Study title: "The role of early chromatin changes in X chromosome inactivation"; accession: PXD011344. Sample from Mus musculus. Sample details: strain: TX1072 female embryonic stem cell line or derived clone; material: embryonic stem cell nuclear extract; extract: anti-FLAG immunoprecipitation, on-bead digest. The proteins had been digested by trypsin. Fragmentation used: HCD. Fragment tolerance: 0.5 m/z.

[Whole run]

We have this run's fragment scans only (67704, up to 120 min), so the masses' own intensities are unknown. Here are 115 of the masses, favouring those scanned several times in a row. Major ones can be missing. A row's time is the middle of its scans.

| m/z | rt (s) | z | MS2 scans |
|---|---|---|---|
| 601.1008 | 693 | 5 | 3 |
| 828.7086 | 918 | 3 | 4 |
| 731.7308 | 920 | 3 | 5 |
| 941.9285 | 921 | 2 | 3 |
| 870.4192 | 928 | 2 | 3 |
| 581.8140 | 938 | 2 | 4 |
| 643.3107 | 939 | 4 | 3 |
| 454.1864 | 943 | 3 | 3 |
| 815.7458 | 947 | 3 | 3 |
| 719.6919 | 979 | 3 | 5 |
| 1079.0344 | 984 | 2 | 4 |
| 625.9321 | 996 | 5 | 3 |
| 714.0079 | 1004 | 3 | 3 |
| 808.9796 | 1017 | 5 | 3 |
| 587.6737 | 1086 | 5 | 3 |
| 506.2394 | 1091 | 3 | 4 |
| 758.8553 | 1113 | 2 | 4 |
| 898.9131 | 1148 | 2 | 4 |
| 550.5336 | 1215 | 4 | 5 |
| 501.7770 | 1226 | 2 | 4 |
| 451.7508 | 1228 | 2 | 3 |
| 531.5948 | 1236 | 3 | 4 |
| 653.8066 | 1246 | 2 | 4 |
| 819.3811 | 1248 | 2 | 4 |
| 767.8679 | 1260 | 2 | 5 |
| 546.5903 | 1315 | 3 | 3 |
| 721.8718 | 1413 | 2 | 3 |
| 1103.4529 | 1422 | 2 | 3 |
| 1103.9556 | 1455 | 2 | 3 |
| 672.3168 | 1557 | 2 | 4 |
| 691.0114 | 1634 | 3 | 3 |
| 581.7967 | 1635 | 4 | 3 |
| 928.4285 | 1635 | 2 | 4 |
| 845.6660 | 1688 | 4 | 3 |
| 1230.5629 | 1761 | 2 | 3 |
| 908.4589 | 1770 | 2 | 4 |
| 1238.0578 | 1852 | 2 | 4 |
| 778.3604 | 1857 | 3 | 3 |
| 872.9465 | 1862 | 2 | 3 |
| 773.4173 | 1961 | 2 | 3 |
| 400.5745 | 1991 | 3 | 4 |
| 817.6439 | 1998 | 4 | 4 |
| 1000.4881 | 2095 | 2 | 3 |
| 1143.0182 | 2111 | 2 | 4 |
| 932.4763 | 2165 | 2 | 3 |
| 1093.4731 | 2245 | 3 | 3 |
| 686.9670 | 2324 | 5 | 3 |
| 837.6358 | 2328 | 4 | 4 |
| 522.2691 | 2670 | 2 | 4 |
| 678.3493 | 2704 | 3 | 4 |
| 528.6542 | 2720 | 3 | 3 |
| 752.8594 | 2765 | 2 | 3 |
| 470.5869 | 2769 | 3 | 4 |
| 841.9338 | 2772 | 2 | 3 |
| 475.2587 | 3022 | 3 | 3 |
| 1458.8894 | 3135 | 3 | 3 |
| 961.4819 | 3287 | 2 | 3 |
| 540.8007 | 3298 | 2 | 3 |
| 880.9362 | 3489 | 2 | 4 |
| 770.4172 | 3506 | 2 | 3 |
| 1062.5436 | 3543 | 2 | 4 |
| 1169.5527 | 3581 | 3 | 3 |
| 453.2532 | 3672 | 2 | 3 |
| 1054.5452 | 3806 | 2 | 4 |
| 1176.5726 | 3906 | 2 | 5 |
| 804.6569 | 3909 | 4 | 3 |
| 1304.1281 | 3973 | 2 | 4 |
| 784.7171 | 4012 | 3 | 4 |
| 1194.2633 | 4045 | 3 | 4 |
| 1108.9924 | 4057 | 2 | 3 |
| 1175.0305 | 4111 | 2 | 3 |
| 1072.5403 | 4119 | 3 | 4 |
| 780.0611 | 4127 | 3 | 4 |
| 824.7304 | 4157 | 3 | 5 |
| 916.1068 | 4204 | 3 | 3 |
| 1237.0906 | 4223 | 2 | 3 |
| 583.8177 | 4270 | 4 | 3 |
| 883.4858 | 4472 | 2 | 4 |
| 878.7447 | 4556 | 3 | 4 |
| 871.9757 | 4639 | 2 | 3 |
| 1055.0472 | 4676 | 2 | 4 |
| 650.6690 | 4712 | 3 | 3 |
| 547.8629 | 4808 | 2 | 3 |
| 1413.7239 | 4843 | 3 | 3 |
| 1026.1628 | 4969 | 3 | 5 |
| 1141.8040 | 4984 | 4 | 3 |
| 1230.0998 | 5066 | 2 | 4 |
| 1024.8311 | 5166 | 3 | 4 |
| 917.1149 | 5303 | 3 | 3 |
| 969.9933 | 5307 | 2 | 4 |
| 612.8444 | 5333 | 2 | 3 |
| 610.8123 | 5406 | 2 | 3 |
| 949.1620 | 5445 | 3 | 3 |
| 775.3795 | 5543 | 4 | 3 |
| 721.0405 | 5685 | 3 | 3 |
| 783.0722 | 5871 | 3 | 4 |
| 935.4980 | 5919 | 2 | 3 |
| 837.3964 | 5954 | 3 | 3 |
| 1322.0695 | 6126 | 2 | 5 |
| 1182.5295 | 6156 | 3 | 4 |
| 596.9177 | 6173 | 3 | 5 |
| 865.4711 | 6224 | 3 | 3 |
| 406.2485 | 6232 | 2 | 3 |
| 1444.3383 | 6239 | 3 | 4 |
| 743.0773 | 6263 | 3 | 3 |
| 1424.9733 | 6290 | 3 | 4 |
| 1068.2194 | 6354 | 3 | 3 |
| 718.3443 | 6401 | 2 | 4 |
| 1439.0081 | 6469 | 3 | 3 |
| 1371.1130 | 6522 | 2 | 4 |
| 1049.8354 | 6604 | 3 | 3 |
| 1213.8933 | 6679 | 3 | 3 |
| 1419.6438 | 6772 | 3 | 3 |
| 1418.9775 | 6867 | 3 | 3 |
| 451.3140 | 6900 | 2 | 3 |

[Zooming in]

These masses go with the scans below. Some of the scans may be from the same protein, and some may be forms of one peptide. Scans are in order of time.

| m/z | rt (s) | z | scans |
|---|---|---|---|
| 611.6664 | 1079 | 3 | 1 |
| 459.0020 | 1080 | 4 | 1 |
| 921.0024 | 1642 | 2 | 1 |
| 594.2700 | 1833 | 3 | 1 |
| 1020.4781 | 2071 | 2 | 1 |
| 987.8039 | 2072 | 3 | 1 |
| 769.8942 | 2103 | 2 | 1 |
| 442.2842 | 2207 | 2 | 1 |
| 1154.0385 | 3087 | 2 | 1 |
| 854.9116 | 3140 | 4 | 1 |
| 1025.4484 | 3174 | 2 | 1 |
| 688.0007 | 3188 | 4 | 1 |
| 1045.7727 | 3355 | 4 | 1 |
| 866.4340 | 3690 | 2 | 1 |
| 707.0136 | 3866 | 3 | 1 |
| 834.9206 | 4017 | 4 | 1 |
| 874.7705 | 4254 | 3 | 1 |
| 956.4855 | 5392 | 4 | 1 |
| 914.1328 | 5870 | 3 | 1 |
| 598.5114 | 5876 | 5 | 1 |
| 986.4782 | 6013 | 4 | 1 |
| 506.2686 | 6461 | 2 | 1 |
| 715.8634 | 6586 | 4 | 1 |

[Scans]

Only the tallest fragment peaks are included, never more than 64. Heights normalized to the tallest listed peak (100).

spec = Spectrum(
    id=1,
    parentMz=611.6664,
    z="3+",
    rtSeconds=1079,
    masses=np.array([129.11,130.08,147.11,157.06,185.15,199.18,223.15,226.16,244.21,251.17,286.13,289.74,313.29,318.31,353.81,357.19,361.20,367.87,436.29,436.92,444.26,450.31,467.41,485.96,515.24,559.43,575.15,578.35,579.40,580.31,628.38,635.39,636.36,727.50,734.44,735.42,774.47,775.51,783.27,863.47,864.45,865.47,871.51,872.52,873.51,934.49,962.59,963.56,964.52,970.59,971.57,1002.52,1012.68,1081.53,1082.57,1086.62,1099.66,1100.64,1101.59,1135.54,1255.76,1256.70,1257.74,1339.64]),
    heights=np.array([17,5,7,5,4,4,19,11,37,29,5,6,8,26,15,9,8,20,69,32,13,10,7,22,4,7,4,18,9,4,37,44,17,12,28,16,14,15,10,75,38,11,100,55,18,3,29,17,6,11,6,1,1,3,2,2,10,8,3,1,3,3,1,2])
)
Identified fragments: 147.11: y1; 244.21: y2; 357.19: y3; 444.26: y4; 559.43: y5; 774.47: y7; 871.51: y8; 436.29: y8++; 970.59: y9; 1099.66: y10; 1255.76: y12; 628.38: y12++; 251.17: b2; 450.31: b4; 578.35: b5; 289.74: b5++; 635.39: b6; 318.31: b6++; 734.44: b7; 367.87: b7++; 863.47: b8; 962.59: b9; 129.11: y1-H2O; 1081.53: y10-H2O; 361.20: b3-H2O; 223.15: a2; 485.96: y9++ or y14+++; 579.40: b5 M+1; 636.36: b6 M+1; 735.42: b7 M+1; 864.45: b8 M+1; 872.52: y8 M+1; 963.56: b9 M+1; 971.57: y9 M+1; 1082.57: y10-H2O M+1; 1100.64: y10 M+1
Candidate peptides:
#1 HLQAQGVEVPSKDSLPK | 99%
From: Eukaryotic translation initiation factor 5B (Eif5b, Q05D44)

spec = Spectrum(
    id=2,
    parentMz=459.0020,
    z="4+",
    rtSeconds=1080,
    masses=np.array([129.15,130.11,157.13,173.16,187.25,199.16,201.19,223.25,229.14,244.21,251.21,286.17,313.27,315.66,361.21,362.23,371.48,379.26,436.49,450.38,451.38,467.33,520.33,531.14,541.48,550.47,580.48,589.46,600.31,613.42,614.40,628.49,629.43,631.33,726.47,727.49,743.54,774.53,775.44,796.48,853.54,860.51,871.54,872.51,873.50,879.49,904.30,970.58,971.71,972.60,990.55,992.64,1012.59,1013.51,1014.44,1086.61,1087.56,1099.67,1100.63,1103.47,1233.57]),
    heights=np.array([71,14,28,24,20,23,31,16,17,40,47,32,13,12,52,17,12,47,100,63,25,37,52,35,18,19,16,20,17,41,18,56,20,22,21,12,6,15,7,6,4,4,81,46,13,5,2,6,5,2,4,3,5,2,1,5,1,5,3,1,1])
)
Same neutral mass as scan 1, at another charge and at about the same time. Recurring here: scan 1's b4, y2, y7, y8, y8++, y9, y10 and y12++.
Identified fragments: 244.21: y2; 774.53: y7; 871.54: y8; 436.49: y8++; 970.58: y9; 1099.67: y10; 550.47: y10++; 600.31: y11++; 628.49: y12++; 251.21: b2; 379.26: b3; 450.38: b4; 129.15: y1-H2O; 853.54: y8-H2O; 361.21: b3-H2O; 541.48: y10-H2O++ or y5-H2O; 451.38: b4 M+1; 775.44: y7 M+1; 872.51: y8 M+1; 971.71: y9 M+1; 1100.63: y10 M+1
Candidate peptides:
#1 HLQAQGVEVPSKDSLPK | 99%
From: Eukaryotic translation initiation factor 5B (Eif5b, Q05D44)

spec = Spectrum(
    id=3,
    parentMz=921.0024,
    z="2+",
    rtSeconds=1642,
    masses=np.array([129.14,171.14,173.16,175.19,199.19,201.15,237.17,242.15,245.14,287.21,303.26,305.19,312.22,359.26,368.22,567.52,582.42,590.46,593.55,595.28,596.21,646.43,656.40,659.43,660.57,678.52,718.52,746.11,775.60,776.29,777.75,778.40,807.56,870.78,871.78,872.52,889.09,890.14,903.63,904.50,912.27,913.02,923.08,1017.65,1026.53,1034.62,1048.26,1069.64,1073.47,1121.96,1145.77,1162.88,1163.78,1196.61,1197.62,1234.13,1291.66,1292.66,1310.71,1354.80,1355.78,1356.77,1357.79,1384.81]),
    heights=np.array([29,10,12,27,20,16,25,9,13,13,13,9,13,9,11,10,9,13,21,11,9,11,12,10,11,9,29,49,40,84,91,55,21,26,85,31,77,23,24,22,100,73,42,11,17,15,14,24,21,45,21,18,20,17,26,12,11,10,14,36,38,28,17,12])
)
Identified fragments: 175.19: y1; 303.26: y2; 659.43: y5; 593.55: y10++; 871.78: y15++; 199.19: b2; 312.22: b3; 656.40: b6; 1026.53: b10; 1310.71: b12; 1069.64: y9-NH3; 171.14: a2; 912.27: p-H2O++
Candidate peptides:
#1 VVLQSEVASLRQNNQR | 99%
From: Signal-induced proliferation-associated 1-like protein 3 (Sipa1l3, G3X9J0)

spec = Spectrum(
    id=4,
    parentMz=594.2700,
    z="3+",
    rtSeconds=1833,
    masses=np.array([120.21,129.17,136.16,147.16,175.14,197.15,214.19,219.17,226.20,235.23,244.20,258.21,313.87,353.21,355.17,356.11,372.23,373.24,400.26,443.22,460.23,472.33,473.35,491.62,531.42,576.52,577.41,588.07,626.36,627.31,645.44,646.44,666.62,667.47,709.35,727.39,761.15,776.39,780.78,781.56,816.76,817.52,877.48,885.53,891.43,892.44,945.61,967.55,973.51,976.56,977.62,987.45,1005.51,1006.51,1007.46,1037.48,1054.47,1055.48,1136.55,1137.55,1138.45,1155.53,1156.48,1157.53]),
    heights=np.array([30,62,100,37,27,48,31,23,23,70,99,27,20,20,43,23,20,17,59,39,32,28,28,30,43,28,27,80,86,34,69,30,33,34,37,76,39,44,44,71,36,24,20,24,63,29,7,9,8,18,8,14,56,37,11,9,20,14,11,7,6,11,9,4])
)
Identified fragments: 147.16: y1; 244.20: y2; 373.24: y3; 460.23: y4; 531.42: y5; 645.44: y6; 776.39: y7; 891.43: y8; 1054.47: y9; 1155.53: y10; 214.19: b2; 400.26: b3; 626.36: b5; 313.87: b5++; 727.39: b6; 1005.51: b8; 1136.55: b9; 226.20: y2-H2O; 1037.48: y9-NH3; 197.15: b2-NH3; 709.35: b6-H2O; 987.45: b8-H2O; 372.23: a3; 129.17: a1 or y1-H2O; 136.16: immonium Y; 627.31: b5 M+1; 646.44: y6 M+1; 892.44: y8 M+1; 1006.51: b8 M+1; 1055.48: y9 M+1; 1156.48: y10 M+1
Candidate peptides:
#1 RGWPETYDMNASEPK | 99%
From: Signal-induced proliferation-associated 1-like protein 3 (Sipa1l3, G3X9J0)

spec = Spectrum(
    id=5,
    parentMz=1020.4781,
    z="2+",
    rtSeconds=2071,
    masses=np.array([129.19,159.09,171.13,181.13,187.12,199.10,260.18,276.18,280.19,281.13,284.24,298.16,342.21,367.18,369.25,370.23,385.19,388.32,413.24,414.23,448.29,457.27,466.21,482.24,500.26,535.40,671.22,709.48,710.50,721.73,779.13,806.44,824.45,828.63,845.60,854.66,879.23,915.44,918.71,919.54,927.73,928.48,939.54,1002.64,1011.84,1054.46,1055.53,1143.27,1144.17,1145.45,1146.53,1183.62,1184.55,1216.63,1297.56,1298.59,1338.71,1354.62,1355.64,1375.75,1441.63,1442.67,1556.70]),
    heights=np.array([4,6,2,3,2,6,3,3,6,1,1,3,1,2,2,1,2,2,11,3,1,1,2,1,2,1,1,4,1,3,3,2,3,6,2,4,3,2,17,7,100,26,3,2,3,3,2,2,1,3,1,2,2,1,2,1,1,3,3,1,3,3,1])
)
Identified fragments: 260.18: y2; 388.32: y3; 535.40: y4; 709.48: y6; 824.45: y7; 939.54: y8; 1054.46: y9; 1354.62: y12; 1441.63: y13; 779.13: y14++; 828.63: y15++; 927.73: y17++; 187.12: b2; 385.19: b4; 129.19: y1-H2O; 806.44: y7-H2O; 918.71: y17-H2O++; 367.18: b4-H2O; 159.09: a2; 710.50: y6 M+1; 1055.53: y9 M+1; 1355.64: y12 M+1; 1442.67: y13 M+1
Candidate peptides:
#1 SVPTVDSGNEDDDSSFKIK | 99%
From: Eukaryotic translation initiation factor 5B (Eif5b, Q05D44)

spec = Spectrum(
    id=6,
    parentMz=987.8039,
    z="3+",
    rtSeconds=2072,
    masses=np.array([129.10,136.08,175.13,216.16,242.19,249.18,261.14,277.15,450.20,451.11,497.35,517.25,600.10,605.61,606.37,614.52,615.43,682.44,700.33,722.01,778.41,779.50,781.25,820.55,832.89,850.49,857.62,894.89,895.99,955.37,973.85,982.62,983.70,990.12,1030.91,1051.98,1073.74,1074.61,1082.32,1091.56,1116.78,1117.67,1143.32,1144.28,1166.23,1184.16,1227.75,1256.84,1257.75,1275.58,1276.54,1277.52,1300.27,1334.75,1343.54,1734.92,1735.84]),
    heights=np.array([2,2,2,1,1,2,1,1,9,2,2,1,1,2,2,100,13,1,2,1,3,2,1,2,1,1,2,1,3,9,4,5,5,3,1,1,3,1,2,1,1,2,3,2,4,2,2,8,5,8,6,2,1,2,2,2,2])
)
Identified fragments: 450.20: y4; 614.52: y11++; 1082.32: y21++; 1343.54: y27++; 895.99: y27+++; 1256.84: b25++
Candidate peptides:
#1 LYSSGSCTPPGLVGGSRDPPRQPSDMGSR | 90%
From: Signal-induced proliferation-associated 1-like protein 3 (Sipa1l3, G3X9J0)

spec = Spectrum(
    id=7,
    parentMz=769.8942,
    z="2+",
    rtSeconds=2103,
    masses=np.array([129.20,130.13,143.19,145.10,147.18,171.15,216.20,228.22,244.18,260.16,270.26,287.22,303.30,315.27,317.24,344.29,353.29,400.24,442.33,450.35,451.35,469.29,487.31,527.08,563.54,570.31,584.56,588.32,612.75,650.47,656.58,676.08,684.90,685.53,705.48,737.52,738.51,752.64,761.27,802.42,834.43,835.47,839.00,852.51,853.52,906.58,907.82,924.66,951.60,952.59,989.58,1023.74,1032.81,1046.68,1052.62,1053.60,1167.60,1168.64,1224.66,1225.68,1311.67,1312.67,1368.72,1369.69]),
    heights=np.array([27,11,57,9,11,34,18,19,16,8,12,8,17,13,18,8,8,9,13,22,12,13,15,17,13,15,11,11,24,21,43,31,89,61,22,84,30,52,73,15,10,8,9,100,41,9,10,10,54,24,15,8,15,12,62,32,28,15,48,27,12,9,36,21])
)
Identified fragments: 147.18: y1; 303.30: y2; 450.35: y3; 563.54: y4; 650.47: y5; 737.52: y6; 852.51: y7; 951.60: y8; 1052.62: y9; 527.08: y9++; 1167.60: y10; 584.56: y10++; 1224.66: y11; 1311.67: y12; 656.58: y12++; 1368.72: y13; 684.90: y13++; 171.15: b2; 228.22: b3; 315.27: b4; 487.31: b6; 588.32: b7; 802.42: b9; 129.20: y1-H2O; 676.08: y13-H2O++; 469.29: b6-H2O; 570.31: b7-H2O; 143.19: a2; 287.22: a4; 344.29: a5; 761.27: p-H2O++; 738.51: y6 M+1; 853.52: y7 M+1; 952.59: y8 M+1; 1053.60: y9 M+1; 1168.64: y10 M+1; 1225.68: y11 M+1; 1312.67: y12 M+1; 1369.69: y13 M+1
Candidate peptides:
#1 GLGSGDTVDSSIFRK | 99%
From: Signal-induced proliferation-associated 1-like protein 3 (Sipa1l3, G3X9J0)

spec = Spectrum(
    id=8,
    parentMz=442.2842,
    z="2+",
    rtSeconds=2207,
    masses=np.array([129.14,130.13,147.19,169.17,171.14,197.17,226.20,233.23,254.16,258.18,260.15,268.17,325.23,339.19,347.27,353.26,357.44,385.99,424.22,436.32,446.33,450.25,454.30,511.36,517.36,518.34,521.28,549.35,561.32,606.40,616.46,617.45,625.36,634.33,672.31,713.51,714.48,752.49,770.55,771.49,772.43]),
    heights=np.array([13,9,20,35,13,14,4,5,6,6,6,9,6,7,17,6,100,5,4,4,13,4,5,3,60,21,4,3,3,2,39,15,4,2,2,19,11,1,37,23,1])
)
Identified fragments: 147.19: y1; 260.15: y2; 347.27: y3; 446.33: y4; 517.36: y5; 616.46: y6; 713.51: y7; 357.44: y7++; 770.55: y8; 385.99: y8++; 171.14: b2; 268.17: b3; 129.14: y1-H2O; 752.49: y8-H2O; 606.40: b7-H2O; 339.19: a4; 518.34: y5 M+1; 617.45: y6 M+1; 714.48: y7 M+1; 771.49: y8 M+1
Candidate peptides:
#1 LGPVAVSIK | 99%
From: Signal-induced proliferation-associated 1-like protein 3 (Sipa1l3, G3X9J0)

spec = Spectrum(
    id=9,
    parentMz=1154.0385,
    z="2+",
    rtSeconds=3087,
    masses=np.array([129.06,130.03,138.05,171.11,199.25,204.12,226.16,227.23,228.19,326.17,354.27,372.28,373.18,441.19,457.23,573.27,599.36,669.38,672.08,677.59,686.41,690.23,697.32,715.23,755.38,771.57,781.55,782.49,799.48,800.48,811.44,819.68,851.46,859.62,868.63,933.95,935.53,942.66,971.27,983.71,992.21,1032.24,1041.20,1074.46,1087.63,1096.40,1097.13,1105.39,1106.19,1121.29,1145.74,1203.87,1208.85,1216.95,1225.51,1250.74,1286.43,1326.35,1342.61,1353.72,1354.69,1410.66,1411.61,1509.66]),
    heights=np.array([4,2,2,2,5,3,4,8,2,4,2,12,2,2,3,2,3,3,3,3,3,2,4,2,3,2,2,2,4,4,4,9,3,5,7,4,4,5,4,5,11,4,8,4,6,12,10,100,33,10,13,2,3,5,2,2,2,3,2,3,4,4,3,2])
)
Identified fragments: 372.28: y3; 697.32: y6; 1225.51: y10; 1354.69: y11; 811.44: y14++; 868.63: y15++; 1041.20: y18++; 227.23: b2; 326.17: b3; 457.23: b4; 686.41: b6; 799.48: b7; 129.06: y1-H2O; 354.27: y3-H2O; 441.19: y4-H3PO4; 599.36: y6-H3PO4; 1353.72: y12-H3PO4; 1410.66: y13-H3PO4; 819.68: y15-H3PO4++; 942.66: y17-H3PO4++; 992.21: y18-H3PO4++; 669.38: b6-NH3; 781.55: b7-H2O; 935.53: b9-H2O; 199.25: a2; 771.57: a7; 1105.39: p-H3PO4++; 373.18: y3 M+1; 1411.61: y13-H3PO4 M+1
Candidate peptides:
#1 LIVMDNLGPEQERDTGS(+79.97)PQK | 95%
From: a variant or close relative of Signal-induced proliferation-associated 1-like protein 3 (Sipa1l3, G3X9J0)

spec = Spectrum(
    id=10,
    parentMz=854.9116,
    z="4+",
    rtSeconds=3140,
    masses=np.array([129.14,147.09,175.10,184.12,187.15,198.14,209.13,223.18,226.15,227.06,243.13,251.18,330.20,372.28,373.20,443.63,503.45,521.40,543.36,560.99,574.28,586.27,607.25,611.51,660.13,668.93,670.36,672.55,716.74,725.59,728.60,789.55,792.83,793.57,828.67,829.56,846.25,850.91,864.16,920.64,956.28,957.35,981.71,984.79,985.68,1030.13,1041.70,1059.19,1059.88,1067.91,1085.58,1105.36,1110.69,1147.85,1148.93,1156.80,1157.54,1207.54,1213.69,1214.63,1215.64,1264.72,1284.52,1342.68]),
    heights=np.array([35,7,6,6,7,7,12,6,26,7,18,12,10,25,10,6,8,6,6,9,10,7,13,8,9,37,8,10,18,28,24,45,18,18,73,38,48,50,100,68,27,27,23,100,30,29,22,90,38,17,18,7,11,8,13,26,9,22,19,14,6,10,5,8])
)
Identified fragments: 147.09: y1; 372.28: y3; 251.18: y4++; 1085.58: y10; 543.36: y10++; 1156.80: y11; 1213.69: y12; 1342.68: y13; 728.60: y14++; 828.67: y16++; 864.16: y17++; 920.64: y18++; 956.28: y19++; 984.79: y20++; 1030.13: y30+++; 1059.19: y31+++; 243.13: b2; 330.20: b3; 574.28: b5; 503.45: b9++; 560.99: b10++; 668.93: b12++; 725.59: b13++; 789.55: b15++; 846.25: b16++; 981.71: b19++; 129.14: y1-H2O; 226.15: b2-NH3; 1157.54: b23-H2O++; 1214.63: y12 M+1
Candidate peptides:
#1 NKSEDSTKDDTDLGALAAEIEGAGAAKEQEPQK | 99%
From: Eukaryotic translation initiation factor 5B (Eif5b, Q05D44)

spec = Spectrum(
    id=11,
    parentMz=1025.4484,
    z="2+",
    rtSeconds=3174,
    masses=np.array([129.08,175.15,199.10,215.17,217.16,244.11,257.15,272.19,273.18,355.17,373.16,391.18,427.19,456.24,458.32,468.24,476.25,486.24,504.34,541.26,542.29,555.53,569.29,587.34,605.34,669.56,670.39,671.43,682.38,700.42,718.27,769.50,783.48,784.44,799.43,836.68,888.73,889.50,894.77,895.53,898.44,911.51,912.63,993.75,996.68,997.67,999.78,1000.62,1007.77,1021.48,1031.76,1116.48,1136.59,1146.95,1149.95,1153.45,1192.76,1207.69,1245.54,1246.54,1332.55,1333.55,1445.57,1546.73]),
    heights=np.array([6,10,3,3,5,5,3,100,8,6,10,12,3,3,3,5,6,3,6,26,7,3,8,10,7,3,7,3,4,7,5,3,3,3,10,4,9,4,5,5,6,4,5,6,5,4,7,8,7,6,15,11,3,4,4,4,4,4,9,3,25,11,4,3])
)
Identified fragments: 272.19: y2; 541.26: y5; 670.39: y6; 799.43: y7; 898.44: y8; 1116.48: y10; 1245.54: y11; 1332.55: y12; 1445.57: y13; 1546.73: y14; 391.18: b4; 504.34: b5; 605.34: b6; 718.27: b7; 427.19: y4-NH3; 244.11: b3-H2O; 373.16: b4-H2O; 486.24: b5-H2O; 587.34: b6-H2O; 700.42: b7-H2O; 476.25: a5; 175.15: b2 or y1; 542.29: y5 M+1; 671.43: y6 M+1; 1246.54: y11 M+1; 1333.55: y12 M+1
Candidate peptides:
#1 SSSEITLSECDVEEPGDPR | 99%
From: Signal-induced proliferation-associated 1-like protein 3 (Sipa1l3, G3X9J0)

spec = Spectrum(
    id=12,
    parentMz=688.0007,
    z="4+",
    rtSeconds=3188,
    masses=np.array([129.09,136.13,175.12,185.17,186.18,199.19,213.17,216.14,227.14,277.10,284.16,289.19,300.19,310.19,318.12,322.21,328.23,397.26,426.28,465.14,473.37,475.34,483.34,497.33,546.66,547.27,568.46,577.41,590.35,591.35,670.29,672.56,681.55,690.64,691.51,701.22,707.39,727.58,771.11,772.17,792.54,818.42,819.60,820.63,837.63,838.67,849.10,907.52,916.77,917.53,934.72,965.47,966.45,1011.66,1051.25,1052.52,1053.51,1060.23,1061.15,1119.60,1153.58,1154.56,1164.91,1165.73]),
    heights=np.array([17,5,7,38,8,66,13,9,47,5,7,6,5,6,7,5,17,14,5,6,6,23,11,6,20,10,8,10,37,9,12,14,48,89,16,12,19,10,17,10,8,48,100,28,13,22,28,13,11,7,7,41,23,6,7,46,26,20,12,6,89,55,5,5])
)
Identified fragments: none made
Candidate peptides: unknown

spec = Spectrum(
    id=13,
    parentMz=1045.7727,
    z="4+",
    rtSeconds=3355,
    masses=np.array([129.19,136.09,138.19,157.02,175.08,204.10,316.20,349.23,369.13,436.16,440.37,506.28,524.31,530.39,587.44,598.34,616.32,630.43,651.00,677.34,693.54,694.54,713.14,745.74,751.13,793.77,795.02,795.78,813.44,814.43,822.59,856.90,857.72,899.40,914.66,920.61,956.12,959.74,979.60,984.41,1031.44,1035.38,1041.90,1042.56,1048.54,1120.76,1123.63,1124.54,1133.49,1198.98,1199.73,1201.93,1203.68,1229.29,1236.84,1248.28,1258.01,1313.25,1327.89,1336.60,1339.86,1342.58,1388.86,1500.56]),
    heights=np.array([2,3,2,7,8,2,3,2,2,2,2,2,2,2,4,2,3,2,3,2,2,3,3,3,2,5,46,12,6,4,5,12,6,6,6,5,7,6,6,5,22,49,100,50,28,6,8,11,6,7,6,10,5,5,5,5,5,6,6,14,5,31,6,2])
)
Identified fragments: 175.08: y1; 822.59: y8; 795.02: y22+++; 1313.25: y25++; 1123.63: y33+++; 440.37: b4; 587.44: b5; 813.44: b7; 914.66: b8; 651.00: b12++; 694.54: b13++; 1124.54: b22++; 157.02: y1-H2O; 129.19: a1; 856.90: y24+++ or b24+++; 136.09: immonium Y
Candidate peptides:
#1 RPVSFPETPFAASPAGADRVPPYRQPSGSFSTPGSATYAR | 90%
From: Signal-induced proliferation-associated 1-like protein 3 (Sipa1l3, G3X9J0)

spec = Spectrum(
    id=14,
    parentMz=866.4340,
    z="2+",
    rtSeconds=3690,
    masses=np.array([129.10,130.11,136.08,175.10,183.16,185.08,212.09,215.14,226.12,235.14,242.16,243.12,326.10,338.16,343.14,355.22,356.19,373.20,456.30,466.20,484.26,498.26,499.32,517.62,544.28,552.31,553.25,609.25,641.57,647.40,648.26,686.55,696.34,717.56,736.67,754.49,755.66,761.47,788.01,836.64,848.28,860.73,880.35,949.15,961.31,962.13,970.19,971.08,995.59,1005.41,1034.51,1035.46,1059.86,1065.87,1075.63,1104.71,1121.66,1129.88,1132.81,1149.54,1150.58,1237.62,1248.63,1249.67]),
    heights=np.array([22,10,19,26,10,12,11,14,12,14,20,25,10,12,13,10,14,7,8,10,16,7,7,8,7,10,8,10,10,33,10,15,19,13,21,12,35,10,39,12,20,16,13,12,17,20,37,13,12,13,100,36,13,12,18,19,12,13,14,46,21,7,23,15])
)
Identified fragments: 552.31: y6; 609.25: y7; 696.34: y8; 880.35: y10; 1034.51: y12; 1149.54: y13; 1248.63: y14; 243.12: b2; 356.19: b3; 484.26: b4; 1237.62: b13; 129.10: y1-H2O; 338.16: b3-H2O; 466.20: b4-H2O; 215.14: a2; 456.30: a4; 1035.46: y12 M+1; 1150.58: y13 M+1; 1249.67: y14 M+1
Candidate peptides:
#1 ELLQVDPGALSGGSCGTK | 99%
From: Signal-induced proliferation-associated 1-like protein 3 (Sipa1l3, G3X9J0)

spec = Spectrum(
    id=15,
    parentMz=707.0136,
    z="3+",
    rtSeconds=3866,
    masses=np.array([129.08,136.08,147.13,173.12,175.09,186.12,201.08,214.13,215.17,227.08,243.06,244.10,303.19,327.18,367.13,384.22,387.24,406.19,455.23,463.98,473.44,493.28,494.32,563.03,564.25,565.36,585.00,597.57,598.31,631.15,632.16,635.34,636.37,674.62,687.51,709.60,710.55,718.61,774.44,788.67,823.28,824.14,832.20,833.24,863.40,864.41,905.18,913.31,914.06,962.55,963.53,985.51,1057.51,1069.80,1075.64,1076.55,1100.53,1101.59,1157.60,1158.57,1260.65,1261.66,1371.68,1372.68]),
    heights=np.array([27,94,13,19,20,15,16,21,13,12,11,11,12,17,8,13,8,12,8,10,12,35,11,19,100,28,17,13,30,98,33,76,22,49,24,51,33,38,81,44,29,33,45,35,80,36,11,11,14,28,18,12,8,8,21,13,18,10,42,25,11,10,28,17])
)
Identified fragments: 175.09: y1; 303.19: y3; 406.19: y4; 493.28: y5; 635.34: y7; 863.40: y9; 962.55: y10; 774.44: b6; 985.51: b8; 1100.53: b9; 1157.60: b10; 1371.68: b12; 227.08: b2-H2O; 564.25: y6 or b4; 136.08: immonium Y; 494.32: y5 M+1; 636.37: y7 M+1; 864.41: y9 M+1; 963.53: y10 M+1; 1101.59: b9 M+1; 1158.57: b10 M+1; 1372.68: b12 M+1
Candidate peptides:
#1 (+42.01)-TTYRPLPNDGVDLAASCGAR | 99%
From: Signal-induced proliferation-associated 1-like protein 3 (Sipa1l3, G3X9J0)

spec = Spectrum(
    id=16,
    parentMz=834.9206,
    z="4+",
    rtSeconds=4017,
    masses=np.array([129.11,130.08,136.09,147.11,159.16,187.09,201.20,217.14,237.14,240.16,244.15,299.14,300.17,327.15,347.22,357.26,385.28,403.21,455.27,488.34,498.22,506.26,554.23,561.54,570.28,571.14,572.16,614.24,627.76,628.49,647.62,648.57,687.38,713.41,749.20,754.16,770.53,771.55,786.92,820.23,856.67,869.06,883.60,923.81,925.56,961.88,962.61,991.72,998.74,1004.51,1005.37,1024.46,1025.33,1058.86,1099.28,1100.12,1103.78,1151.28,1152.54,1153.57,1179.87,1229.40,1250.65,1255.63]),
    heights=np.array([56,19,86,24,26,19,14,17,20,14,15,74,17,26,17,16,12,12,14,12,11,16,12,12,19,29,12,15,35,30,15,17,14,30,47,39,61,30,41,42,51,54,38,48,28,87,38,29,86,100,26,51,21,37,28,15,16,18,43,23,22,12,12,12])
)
Against scan 8, this peptide measures about 2453.10 Da heavier. Shared peaks include scan 8's y1, y3, y7, y7++ and y8.
Identified fragments: 147.11: y1; 347.22: y3; 713.41: y7; 357.26: y7++; 770.53: y8; 883.60: y9; 571.14: y11++; 1255.63: y12; 628.49: y12++; 1151.28: y21++; 1179.87: y22++; 786.92: y22+++; 1229.40: y23++; 820.23: y23+++; 869.06: y24+++; 961.88: y26+++; 1004.51: y27+++; 1058.86: y28+++; 327.15: b2; 455.27: b3; 570.28: b4; 647.62: b10++; 1099.28: b18++; 856.67: b21+++; 129.11: y1-H2O; 299.14: a2; 136.09: immonium Y; 771.55: y8 M+1
Candidate peptides:
#1 YYQDYFVGKEHANYFGVDEKLGPVAVSIK | 99%
From: Signal-induced proliferation-associated 1-like protein 3 (Sipa1l3, G3X9J0)

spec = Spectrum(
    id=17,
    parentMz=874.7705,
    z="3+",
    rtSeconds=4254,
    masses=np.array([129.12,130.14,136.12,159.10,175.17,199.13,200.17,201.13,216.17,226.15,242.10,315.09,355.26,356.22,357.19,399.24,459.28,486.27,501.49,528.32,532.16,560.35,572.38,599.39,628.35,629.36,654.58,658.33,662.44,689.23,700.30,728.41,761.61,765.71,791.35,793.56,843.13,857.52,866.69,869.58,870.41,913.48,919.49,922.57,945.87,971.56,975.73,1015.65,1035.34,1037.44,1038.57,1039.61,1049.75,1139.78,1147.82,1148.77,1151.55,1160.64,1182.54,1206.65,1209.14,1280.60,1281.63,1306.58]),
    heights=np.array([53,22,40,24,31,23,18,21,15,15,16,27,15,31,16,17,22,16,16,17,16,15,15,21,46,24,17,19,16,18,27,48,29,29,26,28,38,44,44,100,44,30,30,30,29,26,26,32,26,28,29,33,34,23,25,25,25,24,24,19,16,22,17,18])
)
Identified fragments: 175.17: y1; 662.44: y5; 793.56: y6; 1182.54: y19++; 922.57: y7-H2O; 971.56: b16-H2O++; 159.10: immonium W
Candidate peptides:
#1 WAQENQIQDAELVRM(+15.99)MFNLLR with an M+1 precursor | 25%
#2 WAQENQIQDAELVRMM(+15.99)FNLLR with an M+1 precursor | 10%
#3 none of these | 65%
From: Ryanodine receptor 3 (Ryr3, A2AGL3), if the peptide is right

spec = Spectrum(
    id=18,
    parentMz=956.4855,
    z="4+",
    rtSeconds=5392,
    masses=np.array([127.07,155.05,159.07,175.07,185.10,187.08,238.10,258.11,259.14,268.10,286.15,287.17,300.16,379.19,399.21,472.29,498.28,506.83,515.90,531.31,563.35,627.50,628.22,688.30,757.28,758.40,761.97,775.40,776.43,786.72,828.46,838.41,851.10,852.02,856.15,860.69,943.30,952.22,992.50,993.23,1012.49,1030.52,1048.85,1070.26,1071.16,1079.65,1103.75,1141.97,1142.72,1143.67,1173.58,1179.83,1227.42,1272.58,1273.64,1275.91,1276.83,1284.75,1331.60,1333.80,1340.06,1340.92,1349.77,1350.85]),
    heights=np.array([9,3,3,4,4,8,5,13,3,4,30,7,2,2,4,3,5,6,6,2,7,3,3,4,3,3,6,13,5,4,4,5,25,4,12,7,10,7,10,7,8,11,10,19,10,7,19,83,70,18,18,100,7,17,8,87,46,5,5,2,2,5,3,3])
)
Identified fragments: 175.07: y1; 992.50: y18++; 1141.97: y21++; 1227.42: y23++; 1275.91: y24++; 851.10: y24+++; 1179.83: y34+++; 286.15: b2; 688.30: b6; 775.40: b7; 472.29: b9++; 1030.52: b10; 515.90: b10++; 1272.58: b12; 268.10: b2-H2O; 757.28: b7-H2O; 1012.49: b10-H2O; 258.11: a2; 943.30: y17++ or b9; 776.43: b7 M+1; 1273.64: b12 M+1
Candidate peptides:
#1 REPSFASPASLEPGLPSDVLFTSTCTFPSSTLPARR with an M+1 precursor | 90%
From: Signal-induced proliferation-associated 1-like protein 3 (Sipa1l3, G3X9J0)

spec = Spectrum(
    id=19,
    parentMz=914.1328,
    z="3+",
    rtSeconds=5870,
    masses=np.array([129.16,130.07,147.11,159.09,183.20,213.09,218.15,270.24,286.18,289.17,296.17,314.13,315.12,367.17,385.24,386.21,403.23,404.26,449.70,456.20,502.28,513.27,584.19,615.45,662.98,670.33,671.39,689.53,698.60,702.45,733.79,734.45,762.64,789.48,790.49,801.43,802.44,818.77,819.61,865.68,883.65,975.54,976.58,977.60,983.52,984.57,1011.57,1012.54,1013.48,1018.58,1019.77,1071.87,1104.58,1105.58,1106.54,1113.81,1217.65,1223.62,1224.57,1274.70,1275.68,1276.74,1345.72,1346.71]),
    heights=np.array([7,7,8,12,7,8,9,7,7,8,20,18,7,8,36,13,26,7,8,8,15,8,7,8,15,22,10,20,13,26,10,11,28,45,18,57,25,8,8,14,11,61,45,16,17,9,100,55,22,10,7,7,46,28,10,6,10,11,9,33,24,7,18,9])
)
Identified fragments: 147.11: y1; 218.15: y2; 289.17: y3; 403.23: y4; 502.28: y5; 615.45: y6; 702.45: y7; 789.48: y8; 975.54: y9; 1104.58: y10; 1217.65: y11; 1274.70: y12; 1345.72: y13; 865.68: y17++; 270.24: b2; 385.24: b3; 670.33: b6; 801.43: b7; 449.70: b8++; 1011.57: b9; 1223.62: b11; 662.98: b12++; 698.60: b13++; 733.79: b14++; 762.64: b15++; 883.65: b17++; 367.17: b3-H2O; 689.53: b13-H2O++; 983.52: a9; 159.09: immonium W; 404.26: y4 M+1; 671.39: b6 M+1; 790.49: y8 M+1; 802.44: b7 M+1; 1012.54: b9 M+1; 1105.58: y10 M+1; 1224.57: b11 M+1; 1275.68: y12 M+1; 1346.71: y13 M+1
Candidate peptides:
#1 RLDPGMMPLPDTAAGLEWSSLVNAAK | 99%
From: Signal-induced proliferation-associated 1-like protein 3 (Sipa1l3, G3X9J0)

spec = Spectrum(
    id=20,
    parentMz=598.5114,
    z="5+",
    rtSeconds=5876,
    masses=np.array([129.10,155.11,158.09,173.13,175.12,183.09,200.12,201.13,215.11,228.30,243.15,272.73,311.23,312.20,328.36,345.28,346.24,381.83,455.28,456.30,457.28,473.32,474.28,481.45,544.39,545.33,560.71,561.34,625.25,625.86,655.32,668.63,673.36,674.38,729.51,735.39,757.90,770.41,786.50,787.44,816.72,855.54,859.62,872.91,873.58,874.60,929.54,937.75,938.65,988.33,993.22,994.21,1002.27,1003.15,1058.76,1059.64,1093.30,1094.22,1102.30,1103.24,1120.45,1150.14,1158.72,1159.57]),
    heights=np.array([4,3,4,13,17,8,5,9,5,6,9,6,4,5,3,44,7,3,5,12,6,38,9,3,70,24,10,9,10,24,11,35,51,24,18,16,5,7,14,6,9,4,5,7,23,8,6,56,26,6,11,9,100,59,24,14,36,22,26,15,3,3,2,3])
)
Identified fragments: 175.12: y1; 345.28: y3; 173.13: y3++; 473.32: y4; 544.39: y5; 272.73: y5++; 673.36: y6; 786.50: y7; 873.58: y8; 129.10: b2++; 381.83: b6++; 1120.45: b9; 560.71: b9++; 816.72: b13++; 872.91: b14++; 937.75: b15++; 1002.27: b16++; 668.63: b16+++; 1058.76: b17++; 1102.30: b18++; 1158.72: b19++; 158.09: y1-NH3; 455.28: y4-H2O; 456.30: y4-NH3; 655.32: y6-H2O; 855.54: y8-H2O; 1093.30: b18-H2O++; 474.28: y4 M+1; 545.33: y5 M+1; 674.38: y6 M+1; 787.44: y7 M+1; 874.60: y8 M+1
Candidate peptides:
#1 KKQDFDENDILRELEELSLEAQGIR | 99%
From: Eukaryotic translation initiation factor 5B (Eif5b, Q05D44)

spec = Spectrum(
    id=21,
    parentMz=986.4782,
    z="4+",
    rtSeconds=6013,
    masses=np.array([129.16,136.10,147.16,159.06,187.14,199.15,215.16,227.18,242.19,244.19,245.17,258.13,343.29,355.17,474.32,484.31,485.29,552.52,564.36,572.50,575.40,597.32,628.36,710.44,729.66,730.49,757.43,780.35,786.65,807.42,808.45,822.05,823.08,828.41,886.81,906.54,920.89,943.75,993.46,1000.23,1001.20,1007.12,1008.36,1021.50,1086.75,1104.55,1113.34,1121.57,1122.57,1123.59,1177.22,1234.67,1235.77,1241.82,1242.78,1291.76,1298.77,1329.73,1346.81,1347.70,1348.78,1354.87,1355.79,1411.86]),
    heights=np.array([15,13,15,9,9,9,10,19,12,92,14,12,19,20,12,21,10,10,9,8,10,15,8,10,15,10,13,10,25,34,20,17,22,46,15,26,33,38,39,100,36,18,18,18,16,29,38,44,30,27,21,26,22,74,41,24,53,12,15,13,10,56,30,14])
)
Identified fragments: 147.16: y1; 244.19: y2; 343.29: y3; 474.32: y4; 575.40: y5; 807.42: y7; 906.54: y8; 993.46: y9; 1121.57: y10; 1234.67: y11; 1347.70: y12; 1086.75: y19++; 258.13: b2; 572.50: b10++; 822.05: b15++; 943.75: b17++; 1000.23: b18++; 1113.34: b20++; 1241.82: b22++; 828.41: b22+++; 1298.77: b23++; 1411.86: b25++; 129.16: y1-H2O; 227.18: y2-NH3; 1104.55: y10-NH3 or b20-H2O++; 1329.73: y12-H2O or b12; 808.45: y7 M+1; 1122.57: y10 M+1; 1235.77: y11 M+1; 1348.78: y12 M+1
Candidate peptides:
#1 EKEERGEAVDEGEIAEN(+0.98)LPEQEILIQSVCETMVPK | 45%
#2 EKEERGEAVDEGEIAENLPEQ(+0.98)EILIQSVCETMVPK | 15%
#3 EKEERGEAVDEGEIAENLPEQEILIQSVCETMVPK with an M+1 precursor | 5%
#4 none of these | 35%
From: Cytoplasmic dynein 1 heavy chain 1 (Dync1h1, Q9JHU4), if the peptide is right

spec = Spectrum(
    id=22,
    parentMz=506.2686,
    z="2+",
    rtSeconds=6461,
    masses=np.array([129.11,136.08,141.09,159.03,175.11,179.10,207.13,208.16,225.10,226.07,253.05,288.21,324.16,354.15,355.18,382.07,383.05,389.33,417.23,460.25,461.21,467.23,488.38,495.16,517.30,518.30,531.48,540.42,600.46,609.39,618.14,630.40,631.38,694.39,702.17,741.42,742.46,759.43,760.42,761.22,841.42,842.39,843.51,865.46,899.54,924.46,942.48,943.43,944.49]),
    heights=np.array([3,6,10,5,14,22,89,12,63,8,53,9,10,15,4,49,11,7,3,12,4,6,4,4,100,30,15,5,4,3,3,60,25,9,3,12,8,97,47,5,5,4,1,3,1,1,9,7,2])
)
Identified fragments: none made
Candidate peptides: no reliable match

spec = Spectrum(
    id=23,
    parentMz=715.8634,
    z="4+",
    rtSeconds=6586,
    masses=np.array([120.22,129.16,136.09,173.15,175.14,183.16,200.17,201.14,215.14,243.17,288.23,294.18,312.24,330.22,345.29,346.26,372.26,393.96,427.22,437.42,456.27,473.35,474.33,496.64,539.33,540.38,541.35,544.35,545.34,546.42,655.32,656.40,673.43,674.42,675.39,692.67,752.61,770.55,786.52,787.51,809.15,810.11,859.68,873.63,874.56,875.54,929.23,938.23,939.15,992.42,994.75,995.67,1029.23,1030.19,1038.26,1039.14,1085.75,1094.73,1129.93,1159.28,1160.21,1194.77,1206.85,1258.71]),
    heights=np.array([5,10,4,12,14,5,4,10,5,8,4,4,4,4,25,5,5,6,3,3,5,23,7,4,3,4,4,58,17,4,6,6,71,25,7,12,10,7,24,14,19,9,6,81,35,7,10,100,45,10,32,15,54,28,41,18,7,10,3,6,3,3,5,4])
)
Compared with scan 20, this peptide measures about 128.10 Da lighter. Recurring here: that scan's y1, y3, y3++, y4, y5, y6 and y7. Moved by the same mass, divided by the ion's charge: scan 20's b9 to 992.42 (b8 here), b13++ to 752.61 (b12++ here), b14++ to 809.15 (b13++ here), b16++ to 938.23 (b15++ here), b17++ to 994.75 (b16++ here).
Identified fragments: 175.14: y1; 288.23: y2; 345.29: y3; 173.15: y3++; 473.35: y4; 544.35: y5; 673.43: y6; 786.52: y7; 393.96: y7++; 437.42: y8++; 129.16: b2++; 372.26: b3; 992.42: b8; 752.61: b12++; 809.15: b13++; 938.23: b15++; 994.75: b16++; 1038.26: b17++; 692.67: b17+++; 1094.73: b18++; 1159.28: b19++; 1194.77: b20++; 1258.71: b21++; 456.27: y4-NH3; 655.32: y6-H2O; 929.23: b15-H2O++; 1029.23: b17-H2O++; 1085.75: b18-H2O++; 873.63: y8 or b14++; 120.22: immonium F; 474.33: y4 M+1; 545.34: y5 M+1; 674.42: y6 M+1; 787.51: y7 M+1
Candidate peptides:
#1 KQDFDENDILRELEELSLEAQGIR | 99%
From: Eukaryotic translation initiation factor 5B (Eif5b, Q05D44)

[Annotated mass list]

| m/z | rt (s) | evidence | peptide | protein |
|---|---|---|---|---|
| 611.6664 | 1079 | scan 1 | HLQAQGVEVPSKDSLPK | Eif5b |
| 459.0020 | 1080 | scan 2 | HLQAQGVEVPSKDSLPK | Eif5b |
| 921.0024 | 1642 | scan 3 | VVLQSEVASLRQNNQR | Sipa1l3 |
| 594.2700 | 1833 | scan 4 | RGWPETYDMNASEPK | Sipa1l3 |
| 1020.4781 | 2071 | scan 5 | SVPTVDSGNEDDDSSFKIK | Eif5b |
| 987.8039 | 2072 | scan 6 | LYSSGSCTPPGLVGGSRDPPRQPSDMGSR | Sipa1l3 |
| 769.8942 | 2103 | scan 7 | GLGSGDTVDSSIFRK | Sipa1l3 |
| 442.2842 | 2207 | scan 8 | LGPVAVSIK | Sipa1l3 |
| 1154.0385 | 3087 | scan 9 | LIVMDNLGPEQERDTGS(+79.97)PQK | a variant or close relative of Sipa1l3 |
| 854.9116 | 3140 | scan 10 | NKSEDSTKDDTDLGALAAEIEGAGAAKEQEPQK | Eif5b |
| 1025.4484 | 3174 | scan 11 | SSSEITLSECDVEEPGDPR | Sipa1l3 |
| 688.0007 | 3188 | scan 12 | not assigned | - |
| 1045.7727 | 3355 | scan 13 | RPVSFPETPFAASPAGADRVPPYRQPSGSFSTPGSATYAR | Sipa1l3 |
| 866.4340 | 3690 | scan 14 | ELLQVDPGALSGGSCGTK | Sipa1l3 |
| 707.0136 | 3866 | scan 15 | (+42.01)-TTYRPLPNDGVDLAASCGAR | Sipa1l3 |
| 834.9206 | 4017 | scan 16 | YYQDYFVGKEHANYFGVDEKLGPVAVSIK | Sipa1l3 |
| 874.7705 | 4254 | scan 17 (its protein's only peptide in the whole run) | WAQENQIQDAELVRM(+15.99)MFNLLR with an M+1 precursor (only a guess) | Ryr3, if the peptide is right (rests on one peptide) |
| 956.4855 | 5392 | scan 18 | REPSFASPASLEPGLPSDVLFTSTCTFPSSTLPARR with an M+1 precursor | Sipa1l3 |
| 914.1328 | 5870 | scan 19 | RLDPGMMPLPDTAAGLEWSSLVNAAK | Sipa1l3 |
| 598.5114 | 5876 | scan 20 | KKQDFDENDILRELEELSLEAQGIR | Eif5b |
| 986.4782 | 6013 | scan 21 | EKEERGEAVDEGEIAEN(+0.98)LPEQEILIQSVCETMVPK (only a guess) | Dync1h1, if the peptide is right |
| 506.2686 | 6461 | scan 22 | not assigned | - |
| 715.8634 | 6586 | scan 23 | KQDFDENDILRELEELSLEAQGIR | Eif5b |

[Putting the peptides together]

- Scans 1, 2, 5, 10, 20 and 23: 5 peptides of Eukaryotic translation initiation factor 5B (Eif5b, Q05D44). These scans cover residues 7-39, 49-73, 209-227 and 424-440 of its 1216 residues.
- Scans 3, 4, 6, 7, 8, 9, 11, 13, 14, 15, 16, 18 and 19: 13 peptides of Signal-induced proliferation-associated 1-like protein 3 (Sipa1l3, G3X9J0) or of its close relatives.